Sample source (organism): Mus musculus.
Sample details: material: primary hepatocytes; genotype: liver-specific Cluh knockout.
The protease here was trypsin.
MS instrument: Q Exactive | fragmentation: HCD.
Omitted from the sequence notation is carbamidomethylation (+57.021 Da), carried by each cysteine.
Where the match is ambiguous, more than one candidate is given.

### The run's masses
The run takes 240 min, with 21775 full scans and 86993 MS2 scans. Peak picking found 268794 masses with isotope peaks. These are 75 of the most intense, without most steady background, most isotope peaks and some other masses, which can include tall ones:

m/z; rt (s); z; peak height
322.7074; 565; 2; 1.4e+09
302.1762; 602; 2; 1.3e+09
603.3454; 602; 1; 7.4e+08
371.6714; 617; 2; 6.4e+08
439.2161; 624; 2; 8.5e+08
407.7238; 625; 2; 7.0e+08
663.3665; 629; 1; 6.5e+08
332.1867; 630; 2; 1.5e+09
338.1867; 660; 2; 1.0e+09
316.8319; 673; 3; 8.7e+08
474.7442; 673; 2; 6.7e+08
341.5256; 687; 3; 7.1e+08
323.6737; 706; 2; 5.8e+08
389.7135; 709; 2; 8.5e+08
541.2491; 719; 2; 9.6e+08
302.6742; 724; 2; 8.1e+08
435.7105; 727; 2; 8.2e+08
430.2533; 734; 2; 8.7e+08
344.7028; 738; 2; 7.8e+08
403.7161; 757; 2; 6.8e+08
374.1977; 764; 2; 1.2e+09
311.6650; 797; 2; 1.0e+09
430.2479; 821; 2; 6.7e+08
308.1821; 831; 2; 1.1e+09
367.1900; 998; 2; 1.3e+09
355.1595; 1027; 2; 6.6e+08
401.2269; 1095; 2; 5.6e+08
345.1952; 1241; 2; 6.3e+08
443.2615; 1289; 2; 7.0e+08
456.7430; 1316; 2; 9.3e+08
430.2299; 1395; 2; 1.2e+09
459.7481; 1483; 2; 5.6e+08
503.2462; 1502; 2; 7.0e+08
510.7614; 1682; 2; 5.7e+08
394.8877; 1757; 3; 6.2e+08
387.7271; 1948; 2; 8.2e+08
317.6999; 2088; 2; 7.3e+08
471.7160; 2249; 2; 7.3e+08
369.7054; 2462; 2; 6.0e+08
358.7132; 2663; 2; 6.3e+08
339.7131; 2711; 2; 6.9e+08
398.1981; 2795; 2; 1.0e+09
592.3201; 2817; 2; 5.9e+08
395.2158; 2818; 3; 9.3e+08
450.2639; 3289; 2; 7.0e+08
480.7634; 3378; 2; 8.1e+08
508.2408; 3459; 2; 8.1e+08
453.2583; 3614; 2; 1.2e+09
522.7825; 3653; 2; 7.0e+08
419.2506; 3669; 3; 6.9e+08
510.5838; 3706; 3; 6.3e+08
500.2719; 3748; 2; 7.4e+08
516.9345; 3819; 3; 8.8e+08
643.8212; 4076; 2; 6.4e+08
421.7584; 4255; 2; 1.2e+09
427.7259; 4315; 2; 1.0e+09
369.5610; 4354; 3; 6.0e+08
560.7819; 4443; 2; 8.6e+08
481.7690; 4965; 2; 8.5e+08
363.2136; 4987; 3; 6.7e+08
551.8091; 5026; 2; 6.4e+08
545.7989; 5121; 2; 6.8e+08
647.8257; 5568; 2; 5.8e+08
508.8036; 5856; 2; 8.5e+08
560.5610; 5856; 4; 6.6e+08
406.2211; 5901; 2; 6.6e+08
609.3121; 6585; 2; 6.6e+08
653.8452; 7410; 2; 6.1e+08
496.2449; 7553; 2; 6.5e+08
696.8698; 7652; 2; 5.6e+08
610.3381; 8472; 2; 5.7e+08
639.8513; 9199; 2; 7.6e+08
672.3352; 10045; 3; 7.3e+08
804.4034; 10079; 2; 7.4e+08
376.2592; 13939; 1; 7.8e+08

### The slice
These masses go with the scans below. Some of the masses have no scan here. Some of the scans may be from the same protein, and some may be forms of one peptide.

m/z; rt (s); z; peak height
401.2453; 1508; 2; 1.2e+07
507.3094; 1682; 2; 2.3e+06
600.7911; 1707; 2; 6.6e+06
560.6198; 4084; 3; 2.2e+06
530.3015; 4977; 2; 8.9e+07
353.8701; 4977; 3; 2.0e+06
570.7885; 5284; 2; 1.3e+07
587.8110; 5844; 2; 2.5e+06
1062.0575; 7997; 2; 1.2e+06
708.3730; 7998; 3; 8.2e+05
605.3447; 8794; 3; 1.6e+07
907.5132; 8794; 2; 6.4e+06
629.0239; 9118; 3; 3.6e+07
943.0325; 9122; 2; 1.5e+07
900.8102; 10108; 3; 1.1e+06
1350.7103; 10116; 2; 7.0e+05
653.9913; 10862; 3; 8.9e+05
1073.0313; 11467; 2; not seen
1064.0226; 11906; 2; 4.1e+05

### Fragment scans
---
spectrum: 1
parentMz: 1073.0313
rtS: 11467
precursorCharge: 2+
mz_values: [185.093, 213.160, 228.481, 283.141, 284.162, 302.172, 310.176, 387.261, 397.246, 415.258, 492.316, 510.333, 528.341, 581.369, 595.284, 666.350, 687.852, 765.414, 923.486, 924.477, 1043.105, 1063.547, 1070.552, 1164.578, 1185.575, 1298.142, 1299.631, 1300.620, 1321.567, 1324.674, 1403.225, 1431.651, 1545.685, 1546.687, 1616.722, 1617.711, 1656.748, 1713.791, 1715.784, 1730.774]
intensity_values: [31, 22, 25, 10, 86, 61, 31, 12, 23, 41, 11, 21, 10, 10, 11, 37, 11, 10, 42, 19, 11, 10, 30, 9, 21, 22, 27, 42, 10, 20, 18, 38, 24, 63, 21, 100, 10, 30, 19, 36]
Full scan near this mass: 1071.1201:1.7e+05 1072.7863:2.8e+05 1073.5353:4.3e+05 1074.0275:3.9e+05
ID: TTVLLADMN(+0.98)DFGTVNEIYK
Chance of being right: 98%
From: 2-iminobutanoate/2-iminopropanoate deaminase (Rida, P52760)
Fragment assignments: {"y14": 1617.711, "b3-H2O": 284.162, "y13": 1546.687, "b3": 302.172, "y8": 923.486, "y11": 1300.620, "b4": 415.258, "y12": 1431.651, "y5": 666.350, "y15": 1730.774, "y2": 310.176, "b2-H2O": 185.093, "y15-NH3": 1713.791, "y9": 1070.552, "b4-H2O": 397.246, "int(VL)": 213.160, "b5-H2O": 510.333, "y10": 1185.575, "a4": 387.261, "b6-H2O": 581.369, "b5": 528.341, "y6": 765.414}

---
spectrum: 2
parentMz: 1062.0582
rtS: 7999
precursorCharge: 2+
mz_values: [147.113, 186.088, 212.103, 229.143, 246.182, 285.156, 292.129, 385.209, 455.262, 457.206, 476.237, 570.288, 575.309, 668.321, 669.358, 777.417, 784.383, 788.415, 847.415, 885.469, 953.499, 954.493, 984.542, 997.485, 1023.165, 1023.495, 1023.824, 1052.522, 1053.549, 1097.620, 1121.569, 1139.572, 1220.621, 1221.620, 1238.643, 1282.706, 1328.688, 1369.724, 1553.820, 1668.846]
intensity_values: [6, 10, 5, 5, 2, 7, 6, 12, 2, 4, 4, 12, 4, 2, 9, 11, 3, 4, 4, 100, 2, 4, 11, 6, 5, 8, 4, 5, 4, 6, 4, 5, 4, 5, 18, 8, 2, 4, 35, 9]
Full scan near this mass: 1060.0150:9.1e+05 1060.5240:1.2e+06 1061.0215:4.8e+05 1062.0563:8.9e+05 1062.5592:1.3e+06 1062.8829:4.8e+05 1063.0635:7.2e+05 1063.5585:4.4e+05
ID: GQVGLDPSSGQLVPGGVVEEAK
Chance of being right: 99%
From: 2-iminobutanoate/2-iminopropanoate deaminase (Rida, P52760)
Fragment assignments: {"y9": 885.469, "y16": 1553.820, "b13": 1238.643, "int(VGLD)": 385.209, "b6": 570.288, "y10": 984.542, "y16++": 777.417, "b2": 186.088, "y17": 1668.846, "y13": 1282.706, "b3": 285.156, "y1": 147.113, "y11": 1097.620, "int(PGG)": 212.103, "b12": 1139.572, "b13-NH3": 1221.620, "y5": 575.309, "y14": 1369.724, "y4": 476.237, "int(PSSGQ)": 457.206, "y8": 788.415, "b12-H2O": 1121.569, "p-NH3++": 1053.549, "b13-H2O": 1220.621, "b5": 455.262}

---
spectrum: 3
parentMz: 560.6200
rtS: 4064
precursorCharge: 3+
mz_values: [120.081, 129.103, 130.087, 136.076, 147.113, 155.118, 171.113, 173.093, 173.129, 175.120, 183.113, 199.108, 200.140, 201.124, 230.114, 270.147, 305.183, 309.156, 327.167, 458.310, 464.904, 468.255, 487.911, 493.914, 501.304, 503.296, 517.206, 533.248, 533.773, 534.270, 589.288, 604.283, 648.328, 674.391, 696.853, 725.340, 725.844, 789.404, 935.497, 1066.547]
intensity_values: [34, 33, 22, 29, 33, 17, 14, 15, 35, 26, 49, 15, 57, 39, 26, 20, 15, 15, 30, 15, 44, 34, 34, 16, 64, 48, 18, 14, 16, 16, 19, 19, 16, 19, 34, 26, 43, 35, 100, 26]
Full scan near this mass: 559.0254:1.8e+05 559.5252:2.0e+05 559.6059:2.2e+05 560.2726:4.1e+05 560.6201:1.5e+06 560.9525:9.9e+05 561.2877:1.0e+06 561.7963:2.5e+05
ID: LSSPTQMPEAHPVSAK
Chance of being right: 99%
From: Calcium-independent phospholipase A2-gamma (Pnpla8, Q8K1N1)
Fragment assignments: {"y9": 935.497, "y5": 501.304, "y2-H2O": 200.140, "b2-H2O": 183.113, "y13+++": 464.904, "b2": 201.124, "a2": 173.129, "y13++": 696.853, "y9++": 468.255, "y1": 147.113, "y1-H2O": 129.103, "int(PTQ)": 327.167, "y10": 1066.547, "int(TQ)": 230.114, "y1-NH3": 130.087, "b3-H2O": 270.147, "y11-NH3++": 589.288, "y10++ isotope": 534.270, "y14+++": 493.914, "y12++": 648.328, "y10++": 533.773, "int(PT)": 199.108, "y3": 305.183, "int(PTQ-H2O)": 309.156, "int(PT-CO)": 171.113}

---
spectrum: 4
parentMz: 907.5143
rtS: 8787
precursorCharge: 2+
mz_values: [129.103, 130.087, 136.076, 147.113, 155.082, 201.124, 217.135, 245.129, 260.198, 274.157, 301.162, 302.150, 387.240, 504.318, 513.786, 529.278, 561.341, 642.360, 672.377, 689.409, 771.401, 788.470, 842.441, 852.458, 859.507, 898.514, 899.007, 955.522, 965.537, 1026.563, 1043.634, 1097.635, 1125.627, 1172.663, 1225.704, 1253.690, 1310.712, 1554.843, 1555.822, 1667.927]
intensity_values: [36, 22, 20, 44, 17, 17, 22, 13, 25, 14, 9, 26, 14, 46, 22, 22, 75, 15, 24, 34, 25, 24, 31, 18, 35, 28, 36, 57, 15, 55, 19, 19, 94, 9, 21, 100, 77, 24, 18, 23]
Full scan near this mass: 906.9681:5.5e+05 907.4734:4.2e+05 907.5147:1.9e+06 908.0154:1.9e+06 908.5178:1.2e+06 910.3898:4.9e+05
ID: GSRVEIEAIAVQGPFIK
Chance of being right: 99%
From: 2-iminobutanoate/2-iminopropanoate deaminase (Rida, P52760)
Fragment assignments: {"b12": 1253.690, "b11": 1125.627, "b13": 1310.712, "y5": 561.341, "b9": 955.522, "b10": 1026.563, "y4": 504.318, "y1": 147.113, "y1-H2O": 129.103, "p-NH3++": 899.007, "y8": 859.507, "y6": 689.409, "b8": 842.441, "p-H2O++": 898.514, "int(GPF)": 302.150, "y2": 260.198, "b7": 771.401, "y7": 788.470, "y6-NH3": 672.377, "b15": 1554.843, "b16": 1667.927, "int(PF-CO)": 217.135, "y1-NH3": 130.087, "b5": 529.278, "b10++": 513.786, "a11": 1097.635, "y10": 1043.634, "int(GP)": 155.082, "b6": 642.360, "int(PF)": 245.129, "b3": 301.162, "y11": 1172.663}

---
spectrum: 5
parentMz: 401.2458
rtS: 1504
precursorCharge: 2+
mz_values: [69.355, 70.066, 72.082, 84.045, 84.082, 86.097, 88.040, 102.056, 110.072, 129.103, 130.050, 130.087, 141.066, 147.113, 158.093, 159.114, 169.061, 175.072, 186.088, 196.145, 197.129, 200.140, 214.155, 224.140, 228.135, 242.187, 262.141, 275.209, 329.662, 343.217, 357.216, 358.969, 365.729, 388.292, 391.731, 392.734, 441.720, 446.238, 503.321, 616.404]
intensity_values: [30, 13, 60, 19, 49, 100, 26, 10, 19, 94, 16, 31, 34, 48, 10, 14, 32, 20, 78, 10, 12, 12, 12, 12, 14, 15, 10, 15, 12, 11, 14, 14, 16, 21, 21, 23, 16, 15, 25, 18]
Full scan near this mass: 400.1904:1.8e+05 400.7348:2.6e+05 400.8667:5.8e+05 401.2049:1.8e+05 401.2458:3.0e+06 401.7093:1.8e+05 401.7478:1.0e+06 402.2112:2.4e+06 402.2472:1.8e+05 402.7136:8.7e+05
ID: NALKLDK
Chance of being right: 60%
From: N-alpha-acetyltransferase 16, NatA auxiliary subunit (Naa16, Q9DBB4), if the peptide is right
Fragment assignments: {"immonium L/I": 86.097, "y1-H2O": 129.103, "b2": 186.088, "immonium K-NH3": 84.082, "y1": 147.113, "b2-NH3": 169.061, "y1-NH3": 130.087, "immonium D": 88.040, "y4": 503.321, "p-NH3++": 392.734, "y5": 616.404, "y3-H2O": 357.216, "y2": 262.141, "a2": 158.093}

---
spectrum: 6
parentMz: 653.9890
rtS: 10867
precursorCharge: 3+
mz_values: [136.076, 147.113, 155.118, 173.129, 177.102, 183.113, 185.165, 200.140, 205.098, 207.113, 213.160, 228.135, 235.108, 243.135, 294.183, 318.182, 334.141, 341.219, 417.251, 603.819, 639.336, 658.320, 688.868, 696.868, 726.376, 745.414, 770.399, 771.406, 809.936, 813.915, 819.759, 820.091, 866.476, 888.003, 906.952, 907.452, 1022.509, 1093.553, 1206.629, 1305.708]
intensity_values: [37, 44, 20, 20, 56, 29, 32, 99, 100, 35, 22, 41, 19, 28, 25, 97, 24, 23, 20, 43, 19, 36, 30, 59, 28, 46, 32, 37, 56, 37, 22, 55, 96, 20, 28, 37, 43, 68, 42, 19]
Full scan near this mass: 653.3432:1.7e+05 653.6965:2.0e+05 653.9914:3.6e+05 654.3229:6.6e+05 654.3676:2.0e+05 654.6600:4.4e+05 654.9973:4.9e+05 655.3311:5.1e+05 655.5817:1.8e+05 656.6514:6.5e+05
ID: FGESFSVLANHINSYFK
Chance of being right: 90%
From: Calcium-independent phospholipase A2-gamma (Pnpla8, Q8K1N1)
Fragment assignments: {"b2": 205.098, "int(IN-CO)": 200.140, "y9": 1093.553, "y12++": 696.868, "a2": 177.102, "y1": 147.113, "y10++": 603.819, "y8": 1022.509, "y10": 1206.629, "int(IN)": 228.135, "immonium Y": 136.076, "y6": 771.406, "y16++ isotope": 907.452, "y14++": 813.915, "y5": 658.320, "int(SF-CO)": 207.113, "int(VL-CO)": 185.165, "y13++": 770.399, "y16++": 906.952, "y2": 294.183, "b3": 334.141, "int(VL)": 213.160, "int(SF)": 235.108, "y11": 1305.708}

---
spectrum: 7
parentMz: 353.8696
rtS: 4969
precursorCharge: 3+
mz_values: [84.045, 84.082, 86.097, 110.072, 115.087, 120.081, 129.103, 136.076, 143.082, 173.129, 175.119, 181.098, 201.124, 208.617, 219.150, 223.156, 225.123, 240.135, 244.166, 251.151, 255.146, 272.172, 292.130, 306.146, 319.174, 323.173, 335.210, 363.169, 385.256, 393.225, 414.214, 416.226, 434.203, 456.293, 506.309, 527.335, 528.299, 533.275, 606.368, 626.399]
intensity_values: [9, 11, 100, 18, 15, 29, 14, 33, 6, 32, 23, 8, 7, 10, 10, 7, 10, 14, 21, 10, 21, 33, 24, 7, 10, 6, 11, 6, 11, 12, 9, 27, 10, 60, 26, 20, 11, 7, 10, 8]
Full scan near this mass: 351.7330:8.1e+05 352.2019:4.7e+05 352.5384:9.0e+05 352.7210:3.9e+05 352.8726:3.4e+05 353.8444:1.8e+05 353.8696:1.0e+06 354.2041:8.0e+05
ID: AAYQVAALPR
Chance of being right: 99%
From: 2-iminobutanoate/2-iminopropanoate deaminase (Rida, P52760)
Fragment assignments: {"immonium L/I": 86.097, "y4": 456.293, "y2": 272.172, "immonium Y": 136.076, "int(YQ)": 292.130, "y1": 175.119, "y2-NH3": 255.146, "y5": 527.335, "a2": 115.087, "y3": 385.256, "b4": 434.203, "immonium Q-NH3": 84.045, "y6": 626.399, "b3": 306.146, "b5": 533.275, "b2": 143.082, "int(AYQ)": 363.169}

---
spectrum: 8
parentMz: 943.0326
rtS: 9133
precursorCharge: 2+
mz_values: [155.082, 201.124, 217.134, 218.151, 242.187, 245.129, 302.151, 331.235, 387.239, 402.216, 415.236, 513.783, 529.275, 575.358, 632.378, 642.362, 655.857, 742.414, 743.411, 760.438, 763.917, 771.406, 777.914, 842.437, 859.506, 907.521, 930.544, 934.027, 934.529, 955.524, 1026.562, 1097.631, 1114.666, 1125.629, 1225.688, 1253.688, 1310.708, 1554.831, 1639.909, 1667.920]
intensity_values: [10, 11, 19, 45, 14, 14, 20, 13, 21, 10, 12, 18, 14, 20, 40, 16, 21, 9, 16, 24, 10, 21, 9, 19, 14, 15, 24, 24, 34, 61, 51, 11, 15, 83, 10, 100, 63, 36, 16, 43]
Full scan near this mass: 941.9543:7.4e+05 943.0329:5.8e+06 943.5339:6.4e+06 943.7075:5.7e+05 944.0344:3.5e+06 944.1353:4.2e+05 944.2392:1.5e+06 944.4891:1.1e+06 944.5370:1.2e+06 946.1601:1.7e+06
Relative to scan 4, this peptide measures about 71.04 Da heavier. The peaks in common include that scan's b9, b10, b10++, b11, b12, b13, b15 and b16. Moved by the same mass: scan 4's y1 to 218.151 (y2 here), y2 to 331.235 (y3 here), y4 to 575.358 (y5 here), y5 to 632.378 (y6 here), y6 to 760.438 (y7 here).
ID: GSRVEIEAIAVQGPFIKA
Chance of being right: 99%
From: 2-iminobutanoate/2-iminopropanoate deaminase (Rida, P52760)
Fragment assignments: {"b12": 1253.688, "b11": 1125.629, "b13": 1310.708, "b9": 955.524, "b10": 1026.562, "y2": 218.151, "b16": 1667.920, "y6": 632.378, "b15": 1554.831, "p-NH3++": 934.529, "y9": 930.544, "y7": 760.438, "p-H2O++": 934.027, "b13++": 655.857, "b7": 771.406, "int(GPF)": 302.151, "y5": 575.358, "b8": 842.437, "int(PF-CO)": 217.134, "b10++": 513.783, "a7": 743.411, "b6": 642.362, "y11": 1114.666, "y8": 859.506, "int(IK)": 242.187, "int(PF)": 245.129, "b5": 529.275, "y3": 331.235, "int(GPFI)": 415.236, "y2-NH3": 201.124, "y11-NH3": 1097.631, "int(GP)": 155.082, "y12-H2O": 1225.688, "b15++": 777.914}

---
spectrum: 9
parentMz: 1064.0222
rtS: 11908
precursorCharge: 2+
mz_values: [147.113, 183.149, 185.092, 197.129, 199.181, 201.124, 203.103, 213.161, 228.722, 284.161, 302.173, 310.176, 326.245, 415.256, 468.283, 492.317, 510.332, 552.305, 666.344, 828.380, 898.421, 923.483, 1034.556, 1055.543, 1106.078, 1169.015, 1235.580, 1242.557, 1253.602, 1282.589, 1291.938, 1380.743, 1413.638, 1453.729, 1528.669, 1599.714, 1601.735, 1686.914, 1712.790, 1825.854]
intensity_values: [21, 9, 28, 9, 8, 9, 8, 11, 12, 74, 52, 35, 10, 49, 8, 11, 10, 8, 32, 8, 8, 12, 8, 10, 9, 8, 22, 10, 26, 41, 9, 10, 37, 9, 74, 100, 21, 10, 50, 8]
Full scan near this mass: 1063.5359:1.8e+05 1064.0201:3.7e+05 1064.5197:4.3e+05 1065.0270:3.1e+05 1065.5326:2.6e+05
Against scan 1, this peptide measures about 18.02 Da lighter. The peaks in common include scan 1's b3, b4, y2, y5 and y8. Moved by the same mass: that scan's y11 to 1282.589, y12 to 1413.638, y13 to 1528.669, y14 to 1599.714, y15 to 1712.790.
ID: TTVLLADMN(-17.03)DFGTVNEIYK
Chance of being right: 70%
From: 2-iminobutanoate/2-iminopropanoate deaminase (Rida, P52760), if the peptide is right
Fragment assignments: {"y14": 1599.714, "b3-H2O": 284.161, "y13": 1528.669, "b3": 302.173, "y15": 1712.790, "b4": 415.256, "y11": 1282.589, "y12": 1413.638, "y2": 310.176, "y5": 666.344, "b2-H2O": 185.092, "y1": 147.113, "y8": 923.483, "int(VL)": 213.161, "b5-H2O": 510.332, "int(VLL)": 326.245, "int(TV)": 201.124, "y4": 552.305, "y16": 1825.854, "b2": 203.103}

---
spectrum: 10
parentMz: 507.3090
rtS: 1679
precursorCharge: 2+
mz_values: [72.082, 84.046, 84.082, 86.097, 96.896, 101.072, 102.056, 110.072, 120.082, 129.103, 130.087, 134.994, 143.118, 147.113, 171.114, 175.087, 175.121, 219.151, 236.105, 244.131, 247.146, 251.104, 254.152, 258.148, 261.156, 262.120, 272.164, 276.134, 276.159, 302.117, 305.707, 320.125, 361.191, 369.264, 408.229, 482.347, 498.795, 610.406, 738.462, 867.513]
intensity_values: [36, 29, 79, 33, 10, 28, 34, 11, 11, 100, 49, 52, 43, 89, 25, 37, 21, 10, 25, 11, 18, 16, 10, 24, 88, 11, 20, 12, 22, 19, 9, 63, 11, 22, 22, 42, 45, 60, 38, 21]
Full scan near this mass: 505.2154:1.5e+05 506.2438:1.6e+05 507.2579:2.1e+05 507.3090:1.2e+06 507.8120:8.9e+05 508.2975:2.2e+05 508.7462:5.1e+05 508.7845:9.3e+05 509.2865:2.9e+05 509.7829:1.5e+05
ID: RVLLQQEK
Chance of being right: 99%
From: Calcium-independent phospholipase A2-gamma (Pnpla8, Q8K1N1)
Fragment assignments: {"y1-H2O": 129.103, "y1": 147.113, "immonium K-NH3": 84.082, "b5": 610.406, "y1-NH3": 130.087, "p-NH3++": 498.795, "b4": 482.347, "b6": 738.462, "immonium V": 72.082, "immonium E": 102.056, "immonium L/I": 86.097, "immonium E-H2O": 84.046, "immonium Q": 101.072, "y2-H2O": 258.148, "b3": 369.264, "y2": 276.159, "b7": 867.513, "b5++": 305.707}

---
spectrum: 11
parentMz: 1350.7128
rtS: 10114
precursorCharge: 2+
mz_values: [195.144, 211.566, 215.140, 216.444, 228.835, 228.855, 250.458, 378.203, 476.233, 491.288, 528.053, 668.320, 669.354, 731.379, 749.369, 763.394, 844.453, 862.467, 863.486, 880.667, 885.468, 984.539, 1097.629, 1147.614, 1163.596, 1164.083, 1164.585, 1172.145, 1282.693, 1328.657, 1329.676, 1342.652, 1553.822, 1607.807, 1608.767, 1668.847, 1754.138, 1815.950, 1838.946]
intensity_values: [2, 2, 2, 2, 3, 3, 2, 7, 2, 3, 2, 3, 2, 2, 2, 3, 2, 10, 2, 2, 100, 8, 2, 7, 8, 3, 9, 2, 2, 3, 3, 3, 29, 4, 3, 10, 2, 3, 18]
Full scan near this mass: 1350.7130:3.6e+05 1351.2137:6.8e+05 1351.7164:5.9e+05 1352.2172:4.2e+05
Against scan 2, this peptide measures about 577.31 Da heavier. Recurring here: that scan's y4, y9, y10, y11, y13, y16 and y17. Moved by the same mass: scan 2's b2 to 763.394 (b7 here), b3 to 862.467 (b8 here), b13 to 1815.950 (b18 here).
ID: TIYISGQVGLDPSSGQLVPGGVVEEAK
Chance of being right: 99%
From: 2-iminobutanoate/2-iminopropanoate deaminase (Rida, P52760)
Fragment assignments: {"y9": 885.468, "y16": 1553.822, "y19": 1838.946, "b8": 862.467, "y17": 1668.847, "y10": 984.539, "b3": 378.203, "b18": 1815.950, "b7": 763.394, "b4": 491.288, "y13": 1282.693, "y11": 1097.629, "b8-H2O": 844.453, "b2": 215.140, "y4": 476.233}

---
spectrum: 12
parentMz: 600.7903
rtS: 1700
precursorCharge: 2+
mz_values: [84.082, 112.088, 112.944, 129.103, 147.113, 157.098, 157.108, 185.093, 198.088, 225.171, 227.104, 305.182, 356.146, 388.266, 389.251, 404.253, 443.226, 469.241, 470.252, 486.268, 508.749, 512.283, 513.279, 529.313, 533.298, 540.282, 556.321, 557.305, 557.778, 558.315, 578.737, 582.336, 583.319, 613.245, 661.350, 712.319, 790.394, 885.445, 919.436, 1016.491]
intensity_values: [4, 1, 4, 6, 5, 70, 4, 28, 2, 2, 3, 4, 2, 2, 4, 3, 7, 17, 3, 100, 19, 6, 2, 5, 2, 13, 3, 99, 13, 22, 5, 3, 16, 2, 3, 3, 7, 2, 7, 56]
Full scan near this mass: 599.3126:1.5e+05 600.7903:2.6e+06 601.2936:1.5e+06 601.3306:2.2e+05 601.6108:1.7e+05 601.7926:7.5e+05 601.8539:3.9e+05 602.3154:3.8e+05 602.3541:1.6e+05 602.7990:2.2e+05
ID: SPPEEQEVSAK
Chance of being right: 99%
From: Calcium-independent phospholipase A2-gamma (Pnpla8, Q8K1N1)
Fragment assignments: {"a2": 157.098, "y9": 1016.491, "b2": 185.093, "y9++": 508.749, "y7": 790.394, "y8": 919.436, "y1-H2O": 129.103, "y1": 147.113, "y3": 305.182, "immonium K-NH3": 84.082, "y4": 404.253, "y6": 661.350, "int(PEEQEV)": 712.319, "y5": 533.298, "int(PEEQE)": 613.245, "int(PEE)": 356.146}

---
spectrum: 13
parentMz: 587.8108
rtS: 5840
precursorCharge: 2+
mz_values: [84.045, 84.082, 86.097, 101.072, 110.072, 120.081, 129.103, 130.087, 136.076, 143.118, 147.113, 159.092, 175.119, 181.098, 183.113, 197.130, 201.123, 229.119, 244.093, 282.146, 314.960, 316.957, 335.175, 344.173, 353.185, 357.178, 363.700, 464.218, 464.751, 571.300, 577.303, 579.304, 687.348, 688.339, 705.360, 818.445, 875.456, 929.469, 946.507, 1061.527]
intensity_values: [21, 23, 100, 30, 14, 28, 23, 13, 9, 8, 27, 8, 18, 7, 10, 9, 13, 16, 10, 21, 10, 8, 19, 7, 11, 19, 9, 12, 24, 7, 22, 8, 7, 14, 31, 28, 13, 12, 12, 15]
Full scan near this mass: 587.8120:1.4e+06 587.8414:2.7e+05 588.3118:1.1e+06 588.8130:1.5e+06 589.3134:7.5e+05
ID: LDQLQLEGMK
Chance of being right: 99%
From: Calcium-independent phospholipase A2-gamma (Pnpla8, Q8K1N1)
Fragment assignments: {"immonium L/I": 86.097, "y6": 705.360, "immonium Q": 101.072, "y7": 818.445, "y1": 147.113, "y8-H2O++": 464.751, "immonium K-NH3": 84.082, "y1-H2O": 129.103, "y5": 577.303, "immonium E-H2O": 84.045, "y3": 335.175, "b3": 357.178, "b2": 229.119, "y9": 1061.527, "y6-NH3": 688.339, "a2": 201.123, "y1-NH3": 130.087, "y8": 946.507, "y4": 464.218, "y6++": 353.185, "int(DQ)": 244.093, "p-NH3++": 579.304, "y6-H2O": 687.348}

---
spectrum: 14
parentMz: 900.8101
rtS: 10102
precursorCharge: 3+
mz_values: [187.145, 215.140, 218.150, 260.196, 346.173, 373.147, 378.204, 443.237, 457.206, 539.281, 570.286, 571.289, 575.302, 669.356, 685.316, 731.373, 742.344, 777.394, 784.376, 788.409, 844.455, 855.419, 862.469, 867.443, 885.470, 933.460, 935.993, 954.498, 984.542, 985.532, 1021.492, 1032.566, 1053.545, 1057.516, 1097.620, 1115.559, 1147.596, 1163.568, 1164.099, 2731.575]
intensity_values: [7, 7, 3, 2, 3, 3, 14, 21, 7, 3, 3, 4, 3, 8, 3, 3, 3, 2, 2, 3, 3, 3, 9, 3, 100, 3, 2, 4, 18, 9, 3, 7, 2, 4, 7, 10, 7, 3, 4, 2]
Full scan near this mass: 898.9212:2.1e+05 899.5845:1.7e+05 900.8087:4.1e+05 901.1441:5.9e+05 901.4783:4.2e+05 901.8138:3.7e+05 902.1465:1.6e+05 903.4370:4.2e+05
The same neutral mass as scan 11, at another charge and at about the same time. Recurring here: that scan's b2, b3, b8, y9, y10 and y11.
ID: TIYISGQVGLDPSSGQLVPGGVVEEAK
Chance of being right: 90%
From: 2-iminobutanoate/2-iminopropanoate deaminase (Rida, P52760)
Fragment assignments: {"y9": 885.470, "y9++": 443.237, "y10": 984.542, "b3": 378.204, "b8": 862.469, "b2": 215.140, "a2": 187.145, "b10": 1032.566, "int(PSSGQ)": 457.206, "b11": 1147.596, "y11": 1097.620, "int(PSSGQL)": 570.286, "y8": 788.409, "b8-H2O": 844.455, "int(PGGVVE)": 539.281, "y2": 218.150, "y5": 575.302, "y9-H2O": 867.443, "y22-NH3++": 1053.545}

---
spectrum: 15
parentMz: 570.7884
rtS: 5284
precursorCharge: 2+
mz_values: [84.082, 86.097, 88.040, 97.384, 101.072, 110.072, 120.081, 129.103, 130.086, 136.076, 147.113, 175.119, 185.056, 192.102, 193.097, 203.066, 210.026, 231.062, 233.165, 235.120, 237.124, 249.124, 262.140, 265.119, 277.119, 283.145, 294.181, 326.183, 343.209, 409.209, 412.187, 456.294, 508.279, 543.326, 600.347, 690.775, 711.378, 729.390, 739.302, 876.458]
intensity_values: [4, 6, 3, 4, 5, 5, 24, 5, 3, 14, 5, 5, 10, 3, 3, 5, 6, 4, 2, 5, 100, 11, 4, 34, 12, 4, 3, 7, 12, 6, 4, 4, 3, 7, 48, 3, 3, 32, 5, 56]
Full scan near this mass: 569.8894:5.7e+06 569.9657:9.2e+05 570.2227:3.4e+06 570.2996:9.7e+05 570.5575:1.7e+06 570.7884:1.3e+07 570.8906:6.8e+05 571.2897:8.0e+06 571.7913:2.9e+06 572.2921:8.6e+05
ID: TYFQ(+0.98)GSLPAR
Chance of being right: 99%
From: 2-iminobutanoate/2-iminopropanoate deaminase (Rida, P52760)
Fragment assignments: {"a2": 237.124, "y8": 876.458, "y6": 600.347, "b2": 265.119, "y7": 729.390, "immonium F": 120.081, "immonium Y": 136.076, "y3": 343.209, "int(FQ(+0.98))": 277.119, "int(FQ(+0.98)-CO)": 249.124, "y5": 543.326, "y3-NH3": 326.183, "immonium L/I": 86.097, "y1": 175.119, "b3": 412.187, "y4": 456.294, "y7-H2O": 711.378}

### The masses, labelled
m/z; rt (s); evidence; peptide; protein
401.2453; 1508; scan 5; NALKLDK (uncertain); Naa16, if the peptide is right
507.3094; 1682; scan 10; RVLLQQEK; Pnpla8
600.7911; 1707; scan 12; SPPEEQEVSAK; Pnpla8
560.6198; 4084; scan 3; LSSPTQMPEAHPVSAK; Pnpla8
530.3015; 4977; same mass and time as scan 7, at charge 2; AAYQVAALPR; Rida
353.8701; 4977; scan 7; AAYQVAALPR; Rida
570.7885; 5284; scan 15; TYFQ(+0.98)GSLPAR; Rida
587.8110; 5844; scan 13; LDQLQLEGMK; Pnpla8
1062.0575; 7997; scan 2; GQVGLDPSSGQLVPGGVVEEAK; Rida
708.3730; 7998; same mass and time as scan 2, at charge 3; GQVGLDPSSGQLVPGGVVEEAK; Rida
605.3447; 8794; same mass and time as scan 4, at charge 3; GSRVEIEAIAVQGPFIK; Rida
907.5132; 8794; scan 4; GSRVEIEAIAVQGPFIK; Rida
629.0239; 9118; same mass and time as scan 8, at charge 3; GSRVEIEAIAVQGPFIKA; Rida
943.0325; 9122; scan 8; GSRVEIEAIAVQGPFIKA; Rida
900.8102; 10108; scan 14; TIYISGQVGLDPSSGQLVPGGVVEEAK; Rida
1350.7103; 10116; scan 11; TIYISGQVGLDPSSGQLVPGGVVEEAK; Rida
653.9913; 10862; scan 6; FGESFSVLANHINSYFK; Pnpla8
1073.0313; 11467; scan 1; TTVLLADMN(+0.98)DFGTVNEIYK; Rida
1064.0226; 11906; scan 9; TTVLLADMN(-17.03)DFGTVNEIYK (uncertain); Rida, if the peptide is right

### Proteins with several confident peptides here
- Scans 1, 2, 4, 7, 8, 11, 14 and 15: 7 peptides of 2-iminobutanoate/2-iminopropanoate deaminase (Rida, P52760). These scans cover residues 30-56 and 79-135 of its 135 residues. Scan 9 may belong here too.
- Scans 3, 6, 10, 12 and 13: 5 peptides of Calcium-independent phospholipase A2-gamma (Pnpla8, Q8K1N1). These scans cover residues 198-214, 263-278, 313-323, 339-346 and 721-730 of its 776 residues.